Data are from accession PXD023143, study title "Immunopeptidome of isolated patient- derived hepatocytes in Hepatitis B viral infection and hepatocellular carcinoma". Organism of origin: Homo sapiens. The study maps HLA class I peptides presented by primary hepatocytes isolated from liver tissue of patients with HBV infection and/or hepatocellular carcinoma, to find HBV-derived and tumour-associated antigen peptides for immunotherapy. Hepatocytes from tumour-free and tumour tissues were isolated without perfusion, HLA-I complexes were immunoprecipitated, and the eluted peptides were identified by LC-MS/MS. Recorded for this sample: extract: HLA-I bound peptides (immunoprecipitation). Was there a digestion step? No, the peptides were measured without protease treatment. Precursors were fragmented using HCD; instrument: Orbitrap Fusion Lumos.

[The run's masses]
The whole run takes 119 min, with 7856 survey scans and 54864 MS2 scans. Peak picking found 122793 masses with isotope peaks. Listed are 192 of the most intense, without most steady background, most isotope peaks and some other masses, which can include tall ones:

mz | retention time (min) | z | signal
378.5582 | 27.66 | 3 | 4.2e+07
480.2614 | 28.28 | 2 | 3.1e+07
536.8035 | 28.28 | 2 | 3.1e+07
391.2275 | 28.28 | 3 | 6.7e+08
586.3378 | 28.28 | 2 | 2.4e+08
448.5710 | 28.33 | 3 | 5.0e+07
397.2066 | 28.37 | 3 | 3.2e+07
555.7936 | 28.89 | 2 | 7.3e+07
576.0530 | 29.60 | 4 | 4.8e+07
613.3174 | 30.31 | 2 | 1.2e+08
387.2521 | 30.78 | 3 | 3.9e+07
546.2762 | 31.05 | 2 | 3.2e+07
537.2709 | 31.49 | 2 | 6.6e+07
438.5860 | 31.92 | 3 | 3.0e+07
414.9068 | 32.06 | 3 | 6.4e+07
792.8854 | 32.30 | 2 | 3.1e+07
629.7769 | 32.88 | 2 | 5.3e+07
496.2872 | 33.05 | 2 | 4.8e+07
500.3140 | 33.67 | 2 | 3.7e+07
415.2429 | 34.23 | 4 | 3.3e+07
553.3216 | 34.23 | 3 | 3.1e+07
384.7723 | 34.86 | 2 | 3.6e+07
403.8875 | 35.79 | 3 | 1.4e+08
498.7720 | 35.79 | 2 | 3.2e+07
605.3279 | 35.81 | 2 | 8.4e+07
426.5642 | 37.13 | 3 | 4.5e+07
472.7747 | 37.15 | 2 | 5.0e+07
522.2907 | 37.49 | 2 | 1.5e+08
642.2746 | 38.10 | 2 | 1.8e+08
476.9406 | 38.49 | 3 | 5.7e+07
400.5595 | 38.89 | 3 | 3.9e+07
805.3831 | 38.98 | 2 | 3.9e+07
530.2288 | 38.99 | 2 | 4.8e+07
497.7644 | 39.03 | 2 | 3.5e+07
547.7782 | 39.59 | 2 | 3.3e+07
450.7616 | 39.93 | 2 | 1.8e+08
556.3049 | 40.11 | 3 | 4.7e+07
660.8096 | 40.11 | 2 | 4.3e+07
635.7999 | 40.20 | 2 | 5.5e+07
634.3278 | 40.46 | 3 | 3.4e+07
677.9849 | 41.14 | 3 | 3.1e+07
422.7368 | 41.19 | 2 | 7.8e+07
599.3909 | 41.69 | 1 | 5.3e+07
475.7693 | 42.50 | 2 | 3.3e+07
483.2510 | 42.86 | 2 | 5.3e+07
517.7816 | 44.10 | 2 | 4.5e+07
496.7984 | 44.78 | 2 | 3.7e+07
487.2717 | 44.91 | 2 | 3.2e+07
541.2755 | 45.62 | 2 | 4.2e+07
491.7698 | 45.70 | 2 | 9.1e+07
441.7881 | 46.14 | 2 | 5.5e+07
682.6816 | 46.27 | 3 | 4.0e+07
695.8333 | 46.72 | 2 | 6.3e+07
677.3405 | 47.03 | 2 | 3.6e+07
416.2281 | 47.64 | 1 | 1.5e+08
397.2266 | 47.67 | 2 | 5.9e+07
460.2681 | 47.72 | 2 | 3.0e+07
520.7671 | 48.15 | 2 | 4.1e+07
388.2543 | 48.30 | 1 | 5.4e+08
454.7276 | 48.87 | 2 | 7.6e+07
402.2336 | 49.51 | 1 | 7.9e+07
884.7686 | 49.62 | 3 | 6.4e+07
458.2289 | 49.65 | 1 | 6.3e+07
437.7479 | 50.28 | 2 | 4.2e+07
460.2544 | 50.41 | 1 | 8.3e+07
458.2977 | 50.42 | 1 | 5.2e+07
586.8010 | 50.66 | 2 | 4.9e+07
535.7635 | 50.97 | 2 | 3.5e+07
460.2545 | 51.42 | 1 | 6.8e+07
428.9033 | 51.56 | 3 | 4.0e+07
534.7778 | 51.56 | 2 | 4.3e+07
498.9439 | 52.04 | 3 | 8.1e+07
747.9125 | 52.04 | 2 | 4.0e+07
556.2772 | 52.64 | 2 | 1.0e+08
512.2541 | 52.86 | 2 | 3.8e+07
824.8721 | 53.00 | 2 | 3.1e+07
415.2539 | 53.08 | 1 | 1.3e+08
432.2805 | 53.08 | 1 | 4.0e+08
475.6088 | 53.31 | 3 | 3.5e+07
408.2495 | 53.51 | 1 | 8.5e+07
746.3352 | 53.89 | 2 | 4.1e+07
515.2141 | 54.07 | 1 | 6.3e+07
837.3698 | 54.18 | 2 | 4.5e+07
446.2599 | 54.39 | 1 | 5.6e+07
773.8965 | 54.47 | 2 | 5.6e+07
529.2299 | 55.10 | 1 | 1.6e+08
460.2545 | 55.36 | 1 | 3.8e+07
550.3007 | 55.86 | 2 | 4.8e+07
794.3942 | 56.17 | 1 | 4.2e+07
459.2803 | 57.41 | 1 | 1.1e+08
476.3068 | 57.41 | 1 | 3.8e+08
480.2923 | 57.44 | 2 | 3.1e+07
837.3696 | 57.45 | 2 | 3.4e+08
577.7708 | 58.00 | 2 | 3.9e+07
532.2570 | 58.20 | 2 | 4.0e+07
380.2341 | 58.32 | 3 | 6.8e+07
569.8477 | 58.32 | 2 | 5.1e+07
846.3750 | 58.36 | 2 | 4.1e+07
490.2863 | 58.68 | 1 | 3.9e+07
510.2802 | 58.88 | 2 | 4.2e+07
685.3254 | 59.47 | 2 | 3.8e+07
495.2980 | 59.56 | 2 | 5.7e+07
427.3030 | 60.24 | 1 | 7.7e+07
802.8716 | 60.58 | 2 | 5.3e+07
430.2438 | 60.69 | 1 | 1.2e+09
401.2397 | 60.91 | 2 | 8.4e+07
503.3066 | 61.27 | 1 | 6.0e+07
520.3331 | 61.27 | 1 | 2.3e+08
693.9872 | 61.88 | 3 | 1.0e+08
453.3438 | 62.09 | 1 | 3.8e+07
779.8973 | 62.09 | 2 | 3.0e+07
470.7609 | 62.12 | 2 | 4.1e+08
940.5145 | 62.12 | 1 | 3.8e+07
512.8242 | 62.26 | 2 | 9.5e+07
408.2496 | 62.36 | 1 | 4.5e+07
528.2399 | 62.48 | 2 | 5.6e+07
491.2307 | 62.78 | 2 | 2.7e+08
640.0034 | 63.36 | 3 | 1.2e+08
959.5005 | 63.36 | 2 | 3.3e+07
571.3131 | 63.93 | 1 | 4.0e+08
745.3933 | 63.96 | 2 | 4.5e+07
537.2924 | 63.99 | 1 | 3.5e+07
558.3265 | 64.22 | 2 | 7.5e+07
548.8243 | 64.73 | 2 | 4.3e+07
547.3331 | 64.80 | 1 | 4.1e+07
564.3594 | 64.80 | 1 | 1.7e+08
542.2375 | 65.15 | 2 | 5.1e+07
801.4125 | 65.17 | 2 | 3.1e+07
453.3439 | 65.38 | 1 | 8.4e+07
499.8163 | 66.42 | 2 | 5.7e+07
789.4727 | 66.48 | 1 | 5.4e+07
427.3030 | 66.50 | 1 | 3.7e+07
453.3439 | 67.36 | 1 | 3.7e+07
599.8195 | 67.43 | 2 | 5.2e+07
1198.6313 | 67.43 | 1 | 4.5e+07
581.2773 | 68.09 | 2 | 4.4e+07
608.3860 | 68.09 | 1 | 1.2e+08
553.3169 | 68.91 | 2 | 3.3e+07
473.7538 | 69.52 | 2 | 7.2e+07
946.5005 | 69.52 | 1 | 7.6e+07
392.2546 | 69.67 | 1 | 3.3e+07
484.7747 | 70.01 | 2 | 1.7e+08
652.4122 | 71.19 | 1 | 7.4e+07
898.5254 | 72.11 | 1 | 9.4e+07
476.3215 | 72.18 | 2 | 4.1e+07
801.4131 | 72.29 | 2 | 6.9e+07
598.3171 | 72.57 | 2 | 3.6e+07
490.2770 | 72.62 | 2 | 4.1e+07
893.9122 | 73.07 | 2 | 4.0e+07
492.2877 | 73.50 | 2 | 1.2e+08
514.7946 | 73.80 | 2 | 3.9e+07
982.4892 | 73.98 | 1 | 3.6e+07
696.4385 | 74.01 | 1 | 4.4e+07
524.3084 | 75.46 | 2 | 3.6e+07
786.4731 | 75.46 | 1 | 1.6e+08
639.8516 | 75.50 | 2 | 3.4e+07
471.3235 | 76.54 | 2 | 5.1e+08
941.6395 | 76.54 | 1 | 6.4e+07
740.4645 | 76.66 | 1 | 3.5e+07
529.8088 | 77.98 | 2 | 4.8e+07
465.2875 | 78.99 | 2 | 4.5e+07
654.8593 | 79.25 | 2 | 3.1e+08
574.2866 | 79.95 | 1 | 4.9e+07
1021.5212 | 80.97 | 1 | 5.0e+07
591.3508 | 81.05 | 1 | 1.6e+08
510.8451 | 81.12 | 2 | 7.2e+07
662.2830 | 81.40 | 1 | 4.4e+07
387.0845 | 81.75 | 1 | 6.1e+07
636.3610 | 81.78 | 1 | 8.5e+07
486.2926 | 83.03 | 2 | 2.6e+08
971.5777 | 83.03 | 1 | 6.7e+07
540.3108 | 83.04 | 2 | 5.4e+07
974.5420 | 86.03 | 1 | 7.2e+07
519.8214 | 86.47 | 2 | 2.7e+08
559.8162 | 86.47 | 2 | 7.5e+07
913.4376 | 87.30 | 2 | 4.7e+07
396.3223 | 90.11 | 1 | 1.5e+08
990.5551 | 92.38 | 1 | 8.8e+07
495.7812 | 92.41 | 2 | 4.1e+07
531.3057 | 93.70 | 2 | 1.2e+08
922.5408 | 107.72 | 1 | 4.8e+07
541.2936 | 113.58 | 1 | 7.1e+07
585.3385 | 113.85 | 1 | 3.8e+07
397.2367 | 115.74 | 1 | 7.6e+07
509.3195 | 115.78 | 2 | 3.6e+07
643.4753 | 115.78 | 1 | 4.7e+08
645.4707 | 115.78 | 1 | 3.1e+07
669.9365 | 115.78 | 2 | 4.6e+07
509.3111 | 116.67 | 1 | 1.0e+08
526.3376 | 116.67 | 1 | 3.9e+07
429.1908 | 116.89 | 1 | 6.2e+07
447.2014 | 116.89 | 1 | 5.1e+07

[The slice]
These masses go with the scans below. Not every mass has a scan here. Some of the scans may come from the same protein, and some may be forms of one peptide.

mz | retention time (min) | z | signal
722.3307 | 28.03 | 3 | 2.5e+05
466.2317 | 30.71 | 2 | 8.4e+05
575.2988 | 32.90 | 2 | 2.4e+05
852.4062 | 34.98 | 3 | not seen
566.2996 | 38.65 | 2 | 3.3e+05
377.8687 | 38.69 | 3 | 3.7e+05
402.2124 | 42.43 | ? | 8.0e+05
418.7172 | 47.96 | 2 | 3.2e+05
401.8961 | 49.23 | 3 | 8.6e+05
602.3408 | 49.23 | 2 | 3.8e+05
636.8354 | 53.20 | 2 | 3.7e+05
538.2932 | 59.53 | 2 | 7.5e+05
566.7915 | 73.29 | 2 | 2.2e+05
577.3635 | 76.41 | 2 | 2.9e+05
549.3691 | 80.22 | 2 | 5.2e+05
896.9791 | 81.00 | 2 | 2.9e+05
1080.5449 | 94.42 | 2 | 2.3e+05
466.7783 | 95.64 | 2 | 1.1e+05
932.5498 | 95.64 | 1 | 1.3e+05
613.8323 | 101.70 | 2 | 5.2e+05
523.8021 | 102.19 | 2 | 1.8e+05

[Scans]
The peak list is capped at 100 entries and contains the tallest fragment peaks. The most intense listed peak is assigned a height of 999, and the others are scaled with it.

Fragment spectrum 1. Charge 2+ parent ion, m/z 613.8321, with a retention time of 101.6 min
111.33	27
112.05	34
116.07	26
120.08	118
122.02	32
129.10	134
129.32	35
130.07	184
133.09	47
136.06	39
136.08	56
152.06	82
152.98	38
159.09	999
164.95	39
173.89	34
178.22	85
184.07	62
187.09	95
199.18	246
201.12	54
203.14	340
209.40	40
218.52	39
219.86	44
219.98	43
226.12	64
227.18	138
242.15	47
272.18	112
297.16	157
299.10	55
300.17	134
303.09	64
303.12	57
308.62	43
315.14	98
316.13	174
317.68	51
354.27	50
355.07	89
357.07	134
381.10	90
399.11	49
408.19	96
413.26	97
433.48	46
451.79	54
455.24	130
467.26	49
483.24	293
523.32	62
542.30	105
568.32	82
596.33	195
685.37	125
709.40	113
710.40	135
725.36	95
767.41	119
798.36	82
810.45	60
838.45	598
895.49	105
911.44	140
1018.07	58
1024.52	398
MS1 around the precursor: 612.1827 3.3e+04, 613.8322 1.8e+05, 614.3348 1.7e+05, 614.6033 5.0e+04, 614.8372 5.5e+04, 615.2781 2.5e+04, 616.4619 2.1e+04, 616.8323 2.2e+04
Proposed peptide: LLWEPAGAWLA
Certainty: 0.99
Peaks accounted for: 159.09 is imm. W | 199.18 is a2 | 203.14 is y2 | 226.12 is int(PAG) | 227.18 is b2 | 272.18 is int(LW-28) | 297.16 is int(PAGA) | 300.17 is int(LW) | 315.14 is int(GAW) | 316.13 is int(WE) | 413.26 is b3 | 483.24 is int(PAGAW) | 542.30 is b4 | 685.37 is y7 | 767.41 is b7 | 810.45 is a8 | 838.45 is b8 | 1024.52 is b9

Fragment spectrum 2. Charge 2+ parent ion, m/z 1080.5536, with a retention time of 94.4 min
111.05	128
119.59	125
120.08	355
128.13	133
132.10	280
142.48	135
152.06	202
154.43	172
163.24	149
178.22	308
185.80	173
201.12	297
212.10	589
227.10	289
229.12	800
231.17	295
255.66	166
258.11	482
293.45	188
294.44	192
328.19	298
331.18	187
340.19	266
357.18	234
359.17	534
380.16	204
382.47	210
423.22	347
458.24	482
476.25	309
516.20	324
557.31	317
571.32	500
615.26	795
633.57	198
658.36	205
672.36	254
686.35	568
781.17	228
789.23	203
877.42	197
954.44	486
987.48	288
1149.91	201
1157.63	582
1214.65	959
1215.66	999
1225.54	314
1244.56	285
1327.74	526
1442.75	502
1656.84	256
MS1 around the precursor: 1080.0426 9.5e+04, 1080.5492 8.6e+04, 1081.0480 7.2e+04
Proposed peptide: ADLGFDVDIGPLFQTPREVA
Certainty: 0.90
Peaks accounted for: 120.08 is imm. F | 328.19 is int(VDI) | 357.18 is b4 | 571.32 is y5 | 672.36 is y6 | 1157.63 is y10 | 1214.65 is y11 | 1215.66 is y11+i | 1327.74 is y12 | 1442.75 is y13 | 1656.84 is y15

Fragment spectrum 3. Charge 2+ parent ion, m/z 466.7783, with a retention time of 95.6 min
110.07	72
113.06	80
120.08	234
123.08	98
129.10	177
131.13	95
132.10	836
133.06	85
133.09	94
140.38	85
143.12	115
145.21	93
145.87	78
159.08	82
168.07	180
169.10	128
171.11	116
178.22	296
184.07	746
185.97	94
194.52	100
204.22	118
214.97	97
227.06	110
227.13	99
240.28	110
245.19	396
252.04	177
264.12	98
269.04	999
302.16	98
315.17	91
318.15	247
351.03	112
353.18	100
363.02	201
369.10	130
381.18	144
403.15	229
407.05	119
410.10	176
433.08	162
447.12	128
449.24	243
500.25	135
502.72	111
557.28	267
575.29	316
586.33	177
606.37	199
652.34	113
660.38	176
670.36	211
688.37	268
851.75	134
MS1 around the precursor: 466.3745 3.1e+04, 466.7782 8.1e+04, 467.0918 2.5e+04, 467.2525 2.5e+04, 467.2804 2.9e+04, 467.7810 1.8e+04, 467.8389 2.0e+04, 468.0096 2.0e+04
Proposed peptide: GLM[+15.9949]SLGILL
Certainty: 0.95
Peaks accounted for: 132.10 is y1 | 143.12 is a2 | 171.11 is b2 | 245.19 is y2 | 318.15 is b3 | 500.25 is b5-18 | 557.28 is b6-18 | 575.29 is b6 | 660.38 is a7 | 670.36 is b7-18 | 688.37 is b7

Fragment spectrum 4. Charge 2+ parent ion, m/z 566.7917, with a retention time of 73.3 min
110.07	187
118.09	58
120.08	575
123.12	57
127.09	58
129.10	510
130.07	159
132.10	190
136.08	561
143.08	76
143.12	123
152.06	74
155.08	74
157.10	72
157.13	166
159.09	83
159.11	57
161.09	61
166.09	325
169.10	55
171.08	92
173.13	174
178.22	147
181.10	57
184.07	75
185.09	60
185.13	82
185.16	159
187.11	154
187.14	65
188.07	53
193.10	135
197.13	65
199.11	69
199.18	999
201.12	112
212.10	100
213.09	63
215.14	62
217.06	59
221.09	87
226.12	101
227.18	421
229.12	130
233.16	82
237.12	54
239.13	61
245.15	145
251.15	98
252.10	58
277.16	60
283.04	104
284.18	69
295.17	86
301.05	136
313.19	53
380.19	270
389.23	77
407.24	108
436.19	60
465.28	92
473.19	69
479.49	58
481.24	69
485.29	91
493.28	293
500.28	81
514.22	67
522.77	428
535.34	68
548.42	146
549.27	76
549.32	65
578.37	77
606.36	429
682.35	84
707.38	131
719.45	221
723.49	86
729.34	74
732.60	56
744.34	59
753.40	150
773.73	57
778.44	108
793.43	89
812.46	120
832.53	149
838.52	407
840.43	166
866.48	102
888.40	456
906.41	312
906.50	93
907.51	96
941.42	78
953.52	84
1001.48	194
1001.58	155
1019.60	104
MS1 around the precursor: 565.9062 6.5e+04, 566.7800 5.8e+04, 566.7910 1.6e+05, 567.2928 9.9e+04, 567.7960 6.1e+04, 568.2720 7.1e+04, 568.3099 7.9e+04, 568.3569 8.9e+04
Proposed peptide: no confident match

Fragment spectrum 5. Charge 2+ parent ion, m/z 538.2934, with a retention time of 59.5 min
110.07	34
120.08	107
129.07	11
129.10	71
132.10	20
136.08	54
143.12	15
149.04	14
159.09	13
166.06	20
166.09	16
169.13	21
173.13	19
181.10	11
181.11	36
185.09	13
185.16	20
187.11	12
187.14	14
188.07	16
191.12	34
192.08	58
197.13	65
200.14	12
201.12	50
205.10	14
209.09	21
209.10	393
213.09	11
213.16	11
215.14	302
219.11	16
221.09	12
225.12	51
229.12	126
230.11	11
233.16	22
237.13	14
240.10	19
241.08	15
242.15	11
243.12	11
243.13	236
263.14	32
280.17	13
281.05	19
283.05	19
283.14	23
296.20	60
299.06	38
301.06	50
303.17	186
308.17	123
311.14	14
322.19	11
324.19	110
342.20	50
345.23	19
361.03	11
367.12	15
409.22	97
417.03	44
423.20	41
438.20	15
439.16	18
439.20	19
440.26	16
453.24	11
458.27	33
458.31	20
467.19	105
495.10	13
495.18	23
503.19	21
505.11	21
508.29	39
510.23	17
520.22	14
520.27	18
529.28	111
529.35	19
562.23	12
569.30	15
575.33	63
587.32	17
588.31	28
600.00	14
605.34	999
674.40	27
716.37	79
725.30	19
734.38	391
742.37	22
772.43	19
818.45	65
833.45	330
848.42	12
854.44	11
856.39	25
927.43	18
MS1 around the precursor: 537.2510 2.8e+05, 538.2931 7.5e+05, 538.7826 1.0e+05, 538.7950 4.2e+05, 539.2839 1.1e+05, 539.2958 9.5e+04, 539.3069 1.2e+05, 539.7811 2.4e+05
Proposed peptide: ELVEPVSRF
Certainty: 0.99
Peaks accounted for: 120.08 is imm. F | 166.09 is y1 | 169.13 is int(PV-28) | 185.16 is int(LV-28) | 187.11 is int(VS) | 197.13 is int(PV) | 201.12 is int(VE-28) | 213.16 is int(LV) | 215.14 is a2 | 225.12 is b2-18 | 229.12 is int(VE) | 243.13 is b2 | 303.17 is y5^2 | 322.19 is y2 | 324.19 is b3-18 | 342.20 is b3 | 409.22 is y3 | 440.26 is int(PVSR) | 453.24 is b4-18 | 508.29 is y4 | 588.31 is y5-17 | 605.34 is y5 | 716.37 is y6-18 | 734.38 is y6 | 833.45 is y7
Likely also present: GKVNVDEVGGEALGRL, 3+, precursor 538.29. Ions: 132.10 is y1 | 345.23 is y3 | 458.31 is y4 | 529.35 is y5 | 742.37 is b7 | 772.43 is y8

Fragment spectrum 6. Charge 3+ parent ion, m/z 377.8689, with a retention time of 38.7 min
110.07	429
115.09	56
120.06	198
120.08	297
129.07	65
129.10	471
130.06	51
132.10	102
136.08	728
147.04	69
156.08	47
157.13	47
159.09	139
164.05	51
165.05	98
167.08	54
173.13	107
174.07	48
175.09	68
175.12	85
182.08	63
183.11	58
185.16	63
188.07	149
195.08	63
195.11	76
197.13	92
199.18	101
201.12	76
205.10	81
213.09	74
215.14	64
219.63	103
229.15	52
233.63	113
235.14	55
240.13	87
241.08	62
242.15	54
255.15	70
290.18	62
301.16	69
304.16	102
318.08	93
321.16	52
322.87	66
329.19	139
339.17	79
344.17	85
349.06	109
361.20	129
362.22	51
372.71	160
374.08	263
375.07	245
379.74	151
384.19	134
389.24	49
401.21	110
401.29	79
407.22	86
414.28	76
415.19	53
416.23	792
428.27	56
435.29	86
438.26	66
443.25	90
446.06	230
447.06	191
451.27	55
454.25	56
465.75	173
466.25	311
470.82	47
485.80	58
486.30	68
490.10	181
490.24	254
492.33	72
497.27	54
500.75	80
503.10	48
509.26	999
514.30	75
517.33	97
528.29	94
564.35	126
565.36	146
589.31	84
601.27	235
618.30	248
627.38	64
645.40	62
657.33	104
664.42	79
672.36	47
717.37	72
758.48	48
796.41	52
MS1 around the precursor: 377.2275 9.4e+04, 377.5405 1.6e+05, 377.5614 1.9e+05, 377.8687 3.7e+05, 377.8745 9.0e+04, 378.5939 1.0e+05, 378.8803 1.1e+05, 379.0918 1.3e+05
Proposed peptide: KGSQLQERW
Certainty: 0.90
Peaks accounted for: 159.09 is imm. W | 205.10 is y1 | 255.15 is b3-18 | 344.17 is y2-17 | 361.20 is y2 | 384.19 is b4-17 | 401.21 is b4 | 490.24 is y3 | 497.27 is b5-17 | 514.30 is b5 | 601.27 is y4-17 | 618.30 is y4
Likely also present: RTAHVILRY, 3+, precursor 376.89. Ions: 182.08 is y1 | 329.19 is b3 | 451.27 is y3 | 466.25 is b4 | 564.35 is y4

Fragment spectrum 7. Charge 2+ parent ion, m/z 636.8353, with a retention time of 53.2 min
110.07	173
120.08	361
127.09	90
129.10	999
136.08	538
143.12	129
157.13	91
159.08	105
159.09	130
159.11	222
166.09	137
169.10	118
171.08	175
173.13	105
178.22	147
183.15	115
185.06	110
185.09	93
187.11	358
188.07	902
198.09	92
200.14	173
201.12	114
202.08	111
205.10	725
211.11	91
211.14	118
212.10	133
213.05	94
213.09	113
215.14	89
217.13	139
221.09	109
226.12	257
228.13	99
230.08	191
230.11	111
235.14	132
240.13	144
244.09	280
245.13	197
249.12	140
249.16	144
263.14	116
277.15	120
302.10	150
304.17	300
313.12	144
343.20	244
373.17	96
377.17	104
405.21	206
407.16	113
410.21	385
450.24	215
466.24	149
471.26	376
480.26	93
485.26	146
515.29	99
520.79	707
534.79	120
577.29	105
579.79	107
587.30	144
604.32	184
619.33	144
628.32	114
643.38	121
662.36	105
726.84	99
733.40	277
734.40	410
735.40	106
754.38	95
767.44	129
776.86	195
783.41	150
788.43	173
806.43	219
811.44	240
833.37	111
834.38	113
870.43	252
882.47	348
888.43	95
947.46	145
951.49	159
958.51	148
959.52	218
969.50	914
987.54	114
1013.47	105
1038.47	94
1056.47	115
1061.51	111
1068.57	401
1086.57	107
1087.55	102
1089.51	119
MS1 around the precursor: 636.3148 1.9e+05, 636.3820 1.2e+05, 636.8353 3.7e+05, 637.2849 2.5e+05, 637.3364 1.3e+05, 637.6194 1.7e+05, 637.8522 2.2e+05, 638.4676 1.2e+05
Proposed peptide: VSAKEKYYVW
Certainty: 0.99
Peaks accounted for: 136.08 is imm. Y | 159.09 is imm. W | 159.11 is a2 | 169.10 is b2-18 | 187.11 is b2 | 205.10 is y1 | 240.13 is b3-18 | 304.17 is y2 | 485.26 is b8^2 | 515.29 is b5 | 534.79 is b9^2 | 587.30 is y9^2 | 628.32 is precursor-17^2 | 643.38 is b6 | 788.43 is b7-18 | 806.43 is b7 | 951.49 is b8-18 | 969.50 is b8 | 1068.57 is b9 | 1086.57 is y8

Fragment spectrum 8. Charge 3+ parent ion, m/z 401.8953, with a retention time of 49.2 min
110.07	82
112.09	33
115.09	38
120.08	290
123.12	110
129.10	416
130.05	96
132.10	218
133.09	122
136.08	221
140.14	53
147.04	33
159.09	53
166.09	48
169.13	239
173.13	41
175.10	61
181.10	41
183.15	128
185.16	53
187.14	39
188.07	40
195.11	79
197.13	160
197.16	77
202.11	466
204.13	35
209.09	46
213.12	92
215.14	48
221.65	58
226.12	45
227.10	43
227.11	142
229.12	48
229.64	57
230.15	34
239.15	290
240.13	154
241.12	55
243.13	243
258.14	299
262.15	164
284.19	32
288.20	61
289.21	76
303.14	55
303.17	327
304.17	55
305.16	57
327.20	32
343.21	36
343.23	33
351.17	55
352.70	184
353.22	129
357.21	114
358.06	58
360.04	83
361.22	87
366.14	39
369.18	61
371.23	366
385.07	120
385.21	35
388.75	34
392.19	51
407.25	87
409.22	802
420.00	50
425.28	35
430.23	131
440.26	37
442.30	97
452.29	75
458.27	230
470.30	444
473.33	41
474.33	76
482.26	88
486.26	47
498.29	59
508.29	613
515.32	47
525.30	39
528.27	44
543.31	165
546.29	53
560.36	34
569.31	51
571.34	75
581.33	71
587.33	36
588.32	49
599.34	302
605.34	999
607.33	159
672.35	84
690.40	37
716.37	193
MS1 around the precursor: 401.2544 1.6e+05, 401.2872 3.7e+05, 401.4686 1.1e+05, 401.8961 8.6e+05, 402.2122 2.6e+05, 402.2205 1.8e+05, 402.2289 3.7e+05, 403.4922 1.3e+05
Against scan 5, the neutral mass is about 128.09 Da heavier. Shared peaks include that scan's y1, y3, y4, y5 and y5^2. Shifted by that mass: that scan's b2 to 371.23 (b3 here), b3 to 470.30 (b4 here).
Proposed peptide: KELVEPVSRF
Certainty: 0.99
Peaks accounted for: 112.09 is imm. R-17 | 120.08 is imm. F | 166.09 is y1 | 169.13 is int(PV-28) | 197.13 is int(PV) | 209.09 is int(EP-18) | 215.14 is int(EL-28) | 227.10 is int(EP) | 229.12 is int(VE) | 230.15 is a2 | 240.13 is b2-18 | 241.12 is b2-17 | 243.13 is int(EL) | 258.14 is b2 | 303.17 is y5^2 | 305.16 is y2-17 | 343.21 is int(VSR) | 343.23 is a3 | 353.22 is b3-18 | 371.23 is b3 | 392.19 is y3-17 | 409.22 is y3 | 440.26 is int(PVSR) | 442.30 is a4 | 452.29 is b4-18 | 470.30 is b4 | 508.29 is y4 | 571.34 is a5 | 581.33 is b5-18 | 587.33 is y5-18 | 588.32 is y5-17 | 599.34 is b5 | 605.34 is y5 | 716.37 is y6-18

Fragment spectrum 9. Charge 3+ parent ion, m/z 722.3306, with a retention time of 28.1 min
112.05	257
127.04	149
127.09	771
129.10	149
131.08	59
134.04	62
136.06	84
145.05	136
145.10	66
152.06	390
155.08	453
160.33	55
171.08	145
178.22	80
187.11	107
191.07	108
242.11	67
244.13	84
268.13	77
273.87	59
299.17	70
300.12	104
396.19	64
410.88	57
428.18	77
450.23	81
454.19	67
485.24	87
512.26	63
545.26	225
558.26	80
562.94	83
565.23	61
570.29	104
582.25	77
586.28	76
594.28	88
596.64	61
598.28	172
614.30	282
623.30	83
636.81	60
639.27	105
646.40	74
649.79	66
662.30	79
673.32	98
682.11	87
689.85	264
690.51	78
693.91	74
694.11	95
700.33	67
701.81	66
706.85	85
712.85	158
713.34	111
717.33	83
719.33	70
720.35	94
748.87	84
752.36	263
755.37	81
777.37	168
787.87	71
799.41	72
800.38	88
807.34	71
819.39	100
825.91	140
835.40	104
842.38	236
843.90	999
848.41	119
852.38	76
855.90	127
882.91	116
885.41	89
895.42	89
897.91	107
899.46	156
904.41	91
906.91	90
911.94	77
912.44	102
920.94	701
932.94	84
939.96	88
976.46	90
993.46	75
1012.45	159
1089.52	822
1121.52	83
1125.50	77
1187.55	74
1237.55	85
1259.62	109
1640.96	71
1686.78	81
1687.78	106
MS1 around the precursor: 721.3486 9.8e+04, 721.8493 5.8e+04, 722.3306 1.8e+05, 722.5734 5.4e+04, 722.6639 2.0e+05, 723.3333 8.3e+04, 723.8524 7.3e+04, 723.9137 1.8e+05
Proposed peptide: not identified

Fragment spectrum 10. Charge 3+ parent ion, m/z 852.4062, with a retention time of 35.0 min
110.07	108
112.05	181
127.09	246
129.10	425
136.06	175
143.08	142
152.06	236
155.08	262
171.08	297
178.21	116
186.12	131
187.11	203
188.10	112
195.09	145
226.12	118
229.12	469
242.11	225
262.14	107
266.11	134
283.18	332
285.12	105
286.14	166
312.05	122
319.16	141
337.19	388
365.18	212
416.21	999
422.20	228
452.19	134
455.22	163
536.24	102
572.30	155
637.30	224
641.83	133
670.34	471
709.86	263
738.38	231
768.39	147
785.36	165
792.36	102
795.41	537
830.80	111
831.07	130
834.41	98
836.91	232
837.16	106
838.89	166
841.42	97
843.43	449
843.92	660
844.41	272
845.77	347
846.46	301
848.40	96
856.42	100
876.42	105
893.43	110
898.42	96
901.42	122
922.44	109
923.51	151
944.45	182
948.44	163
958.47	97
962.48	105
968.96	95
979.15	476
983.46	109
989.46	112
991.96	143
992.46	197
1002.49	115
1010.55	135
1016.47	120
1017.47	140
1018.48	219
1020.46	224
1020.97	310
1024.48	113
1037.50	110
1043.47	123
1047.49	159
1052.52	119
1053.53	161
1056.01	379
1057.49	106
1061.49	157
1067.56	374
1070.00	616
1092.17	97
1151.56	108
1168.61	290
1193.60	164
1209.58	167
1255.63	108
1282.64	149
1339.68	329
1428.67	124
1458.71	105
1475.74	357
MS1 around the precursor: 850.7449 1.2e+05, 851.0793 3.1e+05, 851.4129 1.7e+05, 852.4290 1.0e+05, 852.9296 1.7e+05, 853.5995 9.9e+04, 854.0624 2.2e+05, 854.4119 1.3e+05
Proposed peptide: no reliable match

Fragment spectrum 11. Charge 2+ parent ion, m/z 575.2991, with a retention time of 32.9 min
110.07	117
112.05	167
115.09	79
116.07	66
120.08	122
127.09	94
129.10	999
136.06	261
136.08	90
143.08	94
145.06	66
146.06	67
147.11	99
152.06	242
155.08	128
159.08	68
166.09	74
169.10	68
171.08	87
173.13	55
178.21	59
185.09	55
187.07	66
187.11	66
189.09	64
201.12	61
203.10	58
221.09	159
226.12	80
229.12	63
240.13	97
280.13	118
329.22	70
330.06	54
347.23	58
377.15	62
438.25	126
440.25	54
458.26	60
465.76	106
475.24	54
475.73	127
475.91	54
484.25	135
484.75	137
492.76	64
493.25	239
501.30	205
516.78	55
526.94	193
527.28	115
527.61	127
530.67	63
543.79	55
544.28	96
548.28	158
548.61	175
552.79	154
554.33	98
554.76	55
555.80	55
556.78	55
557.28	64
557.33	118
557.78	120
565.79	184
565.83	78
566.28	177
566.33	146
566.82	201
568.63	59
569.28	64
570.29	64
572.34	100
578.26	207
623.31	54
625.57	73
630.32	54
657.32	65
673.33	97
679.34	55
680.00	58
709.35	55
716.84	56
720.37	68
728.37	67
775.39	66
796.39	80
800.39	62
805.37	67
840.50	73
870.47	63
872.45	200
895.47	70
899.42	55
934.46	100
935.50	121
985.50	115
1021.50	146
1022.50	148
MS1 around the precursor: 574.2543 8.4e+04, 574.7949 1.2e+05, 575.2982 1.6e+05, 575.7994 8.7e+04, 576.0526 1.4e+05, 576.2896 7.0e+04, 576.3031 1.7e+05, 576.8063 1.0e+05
Proposed peptide: KSLKDPSNNF
Certainty: 0.90
Peaks accounted for: 120.08 is imm. F | 166.09 is y1 | 280.13 is y2 | 329.22 is b3 | 377.15 is y3-17 | 484.25 is b9-17^2 | 484.75 is b9-17^2+i | 492.76 is b9^2 | 554.33 is b5-18 | 572.34 is b5 | 578.26 is y5 | 870.47 is b8 | 934.46 is y8 | 1021.50 is y9 | 1022.50 is y9+i

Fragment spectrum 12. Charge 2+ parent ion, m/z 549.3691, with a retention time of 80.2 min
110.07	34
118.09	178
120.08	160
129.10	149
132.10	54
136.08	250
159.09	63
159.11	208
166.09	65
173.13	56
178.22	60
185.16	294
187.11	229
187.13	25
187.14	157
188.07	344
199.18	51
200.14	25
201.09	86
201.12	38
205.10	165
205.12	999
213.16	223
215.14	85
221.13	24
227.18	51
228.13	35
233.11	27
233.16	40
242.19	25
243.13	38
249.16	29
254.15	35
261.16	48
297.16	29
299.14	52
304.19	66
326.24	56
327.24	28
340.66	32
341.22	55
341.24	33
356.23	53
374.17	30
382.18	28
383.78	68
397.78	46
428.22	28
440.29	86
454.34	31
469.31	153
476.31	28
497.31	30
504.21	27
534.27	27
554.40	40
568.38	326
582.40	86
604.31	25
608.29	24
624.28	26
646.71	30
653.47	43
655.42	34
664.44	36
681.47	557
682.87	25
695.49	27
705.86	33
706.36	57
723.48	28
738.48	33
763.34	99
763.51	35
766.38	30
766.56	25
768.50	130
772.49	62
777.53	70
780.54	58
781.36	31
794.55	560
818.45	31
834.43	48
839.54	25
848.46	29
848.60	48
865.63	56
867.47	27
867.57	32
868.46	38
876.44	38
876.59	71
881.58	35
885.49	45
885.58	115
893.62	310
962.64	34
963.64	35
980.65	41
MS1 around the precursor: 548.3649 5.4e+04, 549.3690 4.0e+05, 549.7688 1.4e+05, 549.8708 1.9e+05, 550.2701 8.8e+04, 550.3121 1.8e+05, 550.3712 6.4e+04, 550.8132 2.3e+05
Proposed peptide: VLIKNLLVSV
Certainty: 0.99
Peaks accounted for: 118.09 is y1 | 185.16 is a2 | 187.11 is y2-18 | 199.18 is int(LI-28) | 200.14 is int(NL-28) | 205.12 is y2 | 213.16 is b2 | 227.18 is int(LI) | 228.13 is int(NL) | 242.19 is int(IK) | 304.19 is y3 | 326.24 is b3 | 341.22 is int(NLL) | 341.24 is b6^2 | 356.23 is int(IKN) | 397.78 is b7^2 | 440.29 is int(NLLV) | 454.34 is b4 | 469.31 is int(LIKN) | 568.38 is b5 | 653.47 is a6 | 664.44 is b6-17 | 681.47 is b6 | 766.56 is a7 | 772.49 is y7 | 777.53 is b7-17 | 794.55 is b7 | 865.63 is a8 | 867.57 is y8-18 | 876.59 is b8-17 | 885.58 is y8 | 893.62 is b8 | 962.64 is b9-18 | 963.64 is b9-18+i | 980.65 is b9

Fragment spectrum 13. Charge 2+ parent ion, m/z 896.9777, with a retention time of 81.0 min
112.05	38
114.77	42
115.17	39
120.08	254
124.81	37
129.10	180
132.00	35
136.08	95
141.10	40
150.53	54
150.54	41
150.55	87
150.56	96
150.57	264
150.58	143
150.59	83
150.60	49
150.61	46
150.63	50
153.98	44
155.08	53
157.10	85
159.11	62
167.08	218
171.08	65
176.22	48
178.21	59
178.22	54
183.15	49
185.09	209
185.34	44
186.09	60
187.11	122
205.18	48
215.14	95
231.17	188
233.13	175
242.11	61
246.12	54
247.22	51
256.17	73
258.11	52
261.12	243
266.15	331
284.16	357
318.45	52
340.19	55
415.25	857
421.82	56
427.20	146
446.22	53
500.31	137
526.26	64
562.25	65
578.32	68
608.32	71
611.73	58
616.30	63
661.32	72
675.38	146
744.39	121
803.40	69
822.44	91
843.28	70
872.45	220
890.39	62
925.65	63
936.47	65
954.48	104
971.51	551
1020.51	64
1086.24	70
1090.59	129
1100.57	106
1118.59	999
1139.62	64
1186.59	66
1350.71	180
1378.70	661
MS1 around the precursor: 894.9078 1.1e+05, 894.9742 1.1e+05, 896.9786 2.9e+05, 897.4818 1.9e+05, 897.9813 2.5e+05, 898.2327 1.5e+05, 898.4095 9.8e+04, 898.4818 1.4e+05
Proposed peptide: KGQLTTDQVFPYPSVL
Certainty: 0.90
Peaks accounted for: 120.08 is imm. F | 136.08 is imm. Y | 157.10 is int(PS-28) | 159.11 is int(SV-28) | 167.08 is int(PS-18) | 185.09 is int(PS) | 186.09 is int(GQ) | 187.11 is int(SV) | 215.14 is int(LT) | 231.17 is y2 | 233.13 is int(PY-28) | 261.12 is int(PY) | 266.15 is int(PSV-18) | 284.16 is int(PSV) | 415.25 is y4 | 578.32 is y5 | 608.32 is b11^2 | 675.38 is y6 | 744.39 is b7 | 822.44 is y7 | 872.45 is b8 | 954.48 is b9-17 | 971.51 is b9 | 1090.59 is a10 | 1100.57 is b10-18 | 1118.59 is b10 | 1350.71 is a12 | 1378.70 is b12

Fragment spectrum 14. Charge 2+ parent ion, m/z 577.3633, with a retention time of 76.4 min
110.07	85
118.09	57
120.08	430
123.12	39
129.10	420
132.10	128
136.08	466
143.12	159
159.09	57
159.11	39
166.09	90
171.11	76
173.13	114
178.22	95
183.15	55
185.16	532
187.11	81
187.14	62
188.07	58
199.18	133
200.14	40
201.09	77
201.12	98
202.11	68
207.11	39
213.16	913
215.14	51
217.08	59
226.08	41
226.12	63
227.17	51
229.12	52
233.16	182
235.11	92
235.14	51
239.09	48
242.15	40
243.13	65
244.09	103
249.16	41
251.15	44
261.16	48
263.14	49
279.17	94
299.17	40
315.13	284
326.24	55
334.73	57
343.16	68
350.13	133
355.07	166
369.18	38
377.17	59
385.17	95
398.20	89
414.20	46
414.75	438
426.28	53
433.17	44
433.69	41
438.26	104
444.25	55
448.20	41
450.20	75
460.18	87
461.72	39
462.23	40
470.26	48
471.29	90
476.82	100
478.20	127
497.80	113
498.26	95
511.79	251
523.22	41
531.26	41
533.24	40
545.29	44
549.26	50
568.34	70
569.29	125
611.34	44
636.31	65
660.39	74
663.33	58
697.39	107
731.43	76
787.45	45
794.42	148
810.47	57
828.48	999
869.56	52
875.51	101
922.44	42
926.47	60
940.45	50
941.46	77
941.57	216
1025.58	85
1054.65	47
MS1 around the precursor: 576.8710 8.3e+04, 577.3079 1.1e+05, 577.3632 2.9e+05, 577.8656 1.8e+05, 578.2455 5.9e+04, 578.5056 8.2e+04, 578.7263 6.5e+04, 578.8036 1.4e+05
Proposed peptide: VLLPASEIAKL
Certainty: 0.95
Peaks accounted for: 132.10 is y1 | 185.16 is a2 | 213.16 is b2 | 326.24 is b3 | 385.17 is int(PASE) | 414.75 is y8^2 | 471.29 is y9^2 | 498.26 is int(PASEI) | 569.29 is int(PASEIA) | 660.39 is y6 | 731.43 is y7 | 810.47 is y8-18 | 828.48 is y8 | 941.57 is y9 | 1054.65 is y10

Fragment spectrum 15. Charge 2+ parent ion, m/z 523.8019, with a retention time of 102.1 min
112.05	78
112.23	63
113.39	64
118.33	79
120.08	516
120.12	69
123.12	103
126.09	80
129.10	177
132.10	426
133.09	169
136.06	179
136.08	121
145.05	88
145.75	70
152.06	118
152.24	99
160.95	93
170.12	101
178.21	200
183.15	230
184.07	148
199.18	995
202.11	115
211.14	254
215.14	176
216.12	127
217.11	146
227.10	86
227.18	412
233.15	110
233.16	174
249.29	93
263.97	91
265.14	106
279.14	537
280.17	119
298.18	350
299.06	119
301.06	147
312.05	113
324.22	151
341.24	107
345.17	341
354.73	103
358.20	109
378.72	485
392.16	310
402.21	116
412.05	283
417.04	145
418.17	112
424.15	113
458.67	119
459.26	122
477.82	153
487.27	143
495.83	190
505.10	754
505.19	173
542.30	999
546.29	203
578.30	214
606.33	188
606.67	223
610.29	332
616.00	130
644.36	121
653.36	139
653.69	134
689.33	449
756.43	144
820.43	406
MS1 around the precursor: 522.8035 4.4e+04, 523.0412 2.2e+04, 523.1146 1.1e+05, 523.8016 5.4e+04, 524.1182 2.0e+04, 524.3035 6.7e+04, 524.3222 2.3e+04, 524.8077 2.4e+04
Proposed peptide: LLPISPFM[+15.9949]L
Certainty: 0.60
Peaks accounted for: 120.08 is imm. F | 132.10 is y1 | 199.18 is a2 | 215.14 is y2-64 | 227.18 is b2 | 279.14 is y2 | 280.17 is int(PIS-18) | 298.18 is int(PIS) | 392.16 is int(PFM[+15.9949]) | 459.26 is y4-64 | 542.30 is int(PISPF) | 546.29 is y5-64 | 610.29 is y5 | 689.33 is int(PISPFM[+15.9949]) | 756.43 is y7-64 | 820.43 is y7

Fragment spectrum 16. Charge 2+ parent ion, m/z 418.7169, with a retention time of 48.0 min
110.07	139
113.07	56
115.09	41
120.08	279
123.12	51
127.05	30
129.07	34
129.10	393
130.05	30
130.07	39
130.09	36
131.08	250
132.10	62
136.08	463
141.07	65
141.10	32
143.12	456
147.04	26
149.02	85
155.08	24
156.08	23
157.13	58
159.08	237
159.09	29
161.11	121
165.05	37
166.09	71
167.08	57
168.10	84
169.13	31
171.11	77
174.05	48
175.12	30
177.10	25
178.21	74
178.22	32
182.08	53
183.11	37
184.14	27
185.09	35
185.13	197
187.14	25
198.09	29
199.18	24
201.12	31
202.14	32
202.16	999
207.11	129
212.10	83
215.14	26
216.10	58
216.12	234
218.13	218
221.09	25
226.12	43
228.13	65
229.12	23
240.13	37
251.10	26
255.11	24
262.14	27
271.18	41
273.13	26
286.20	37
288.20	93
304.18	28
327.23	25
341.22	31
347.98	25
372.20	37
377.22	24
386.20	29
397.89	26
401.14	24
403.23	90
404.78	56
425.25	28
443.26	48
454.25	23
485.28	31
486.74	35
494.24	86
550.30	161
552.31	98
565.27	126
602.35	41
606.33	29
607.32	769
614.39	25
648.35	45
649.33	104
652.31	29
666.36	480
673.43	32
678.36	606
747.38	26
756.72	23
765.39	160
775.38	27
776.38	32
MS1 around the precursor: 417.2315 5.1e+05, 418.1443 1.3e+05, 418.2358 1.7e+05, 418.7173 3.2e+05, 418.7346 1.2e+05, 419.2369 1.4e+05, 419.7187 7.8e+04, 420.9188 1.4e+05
Proposed peptide: ASAGFDRL
Certainty: 0.99
Peaks accounted for: 120.08 is imm. F | 131.08 is a2 | 132.10 is y1 | 141.07 is b2-18 | 159.08 is b2 | 198.09 is int(SAG-18) | 212.10 is b3-18 | 216.10 is int(SAG) | 271.18 is y2-17 | 288.20 is y2 | 386.20 is y3-17 | 403.23 is y3 | 550.30 is y4 | 607.32 is y5 | 678.36 is y6 | 747.38 is y7-18 | 765.39 is y7

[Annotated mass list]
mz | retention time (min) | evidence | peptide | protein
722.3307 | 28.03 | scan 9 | no label | -
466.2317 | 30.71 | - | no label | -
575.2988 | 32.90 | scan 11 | KSLKDPSNNF | CFLAR
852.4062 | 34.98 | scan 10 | no label | -
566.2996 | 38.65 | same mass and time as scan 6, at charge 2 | KGSQLQERW | MACF1
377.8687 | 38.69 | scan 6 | KGSQLQERW | MACF1
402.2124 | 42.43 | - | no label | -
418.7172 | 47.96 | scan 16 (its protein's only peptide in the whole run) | ASAGFDRL | SNRNP40 (rests on one peptide)
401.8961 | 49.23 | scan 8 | KELVEPVSRF | ACADVL
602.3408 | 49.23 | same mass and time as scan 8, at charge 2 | KELVEPVSRF | ACADVL
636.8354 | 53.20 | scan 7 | VSAKEKYYVW | CFLAR
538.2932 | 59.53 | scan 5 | ELVEPVSRF | ACADVL
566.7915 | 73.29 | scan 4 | no label | -
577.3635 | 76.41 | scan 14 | VLLPASEIAKL | KLHL5
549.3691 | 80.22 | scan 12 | VLIKNLLVSV | MACF1
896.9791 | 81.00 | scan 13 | KGQLTTDQVFPYPSVL | ACADVL
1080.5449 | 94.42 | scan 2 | ADLGFDVDIGPLFQTPREVA | MMUT
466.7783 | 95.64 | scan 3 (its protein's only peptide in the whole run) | GLM[+15.9949]SLGILL | TP53I11 (rests on one peptide)
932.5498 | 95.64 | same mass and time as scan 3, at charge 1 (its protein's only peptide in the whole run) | GLM[+15.9949]SLGILL | TP53I11 (rests on one peptide)
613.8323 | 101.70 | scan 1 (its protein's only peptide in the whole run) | LLWEPAGAWLA | FBLN2 (rests on one peptide)
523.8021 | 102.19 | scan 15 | LLPISPFM[+15.9949]L (uncertain) | MT-ND2, if the peptide is right

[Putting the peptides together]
- Scans 5, 8 and 13: 3 peptides of Very long-chain specific acyl-CoA dehydrogenase, mitochondrial (ACADVL, P49748). These scans cover residues 79-94 and 103-112 of its 655 residues.
- Scans 6 and 12: 2 peptides of Microtubule-actin cross-linking factor 1, isoforms 1/2/3/4/5 (MACF1, Q9UPN3). These scans cover residues 1248-1256 and 6519-6528 of its 7388 residues.
- Scans 7 and 11: 2 peptides of CASP8 and FADD-like apoptosis regulator (CFLAR, O15519). These scans cover residues 192-201 and 457-466 of its 480 residues.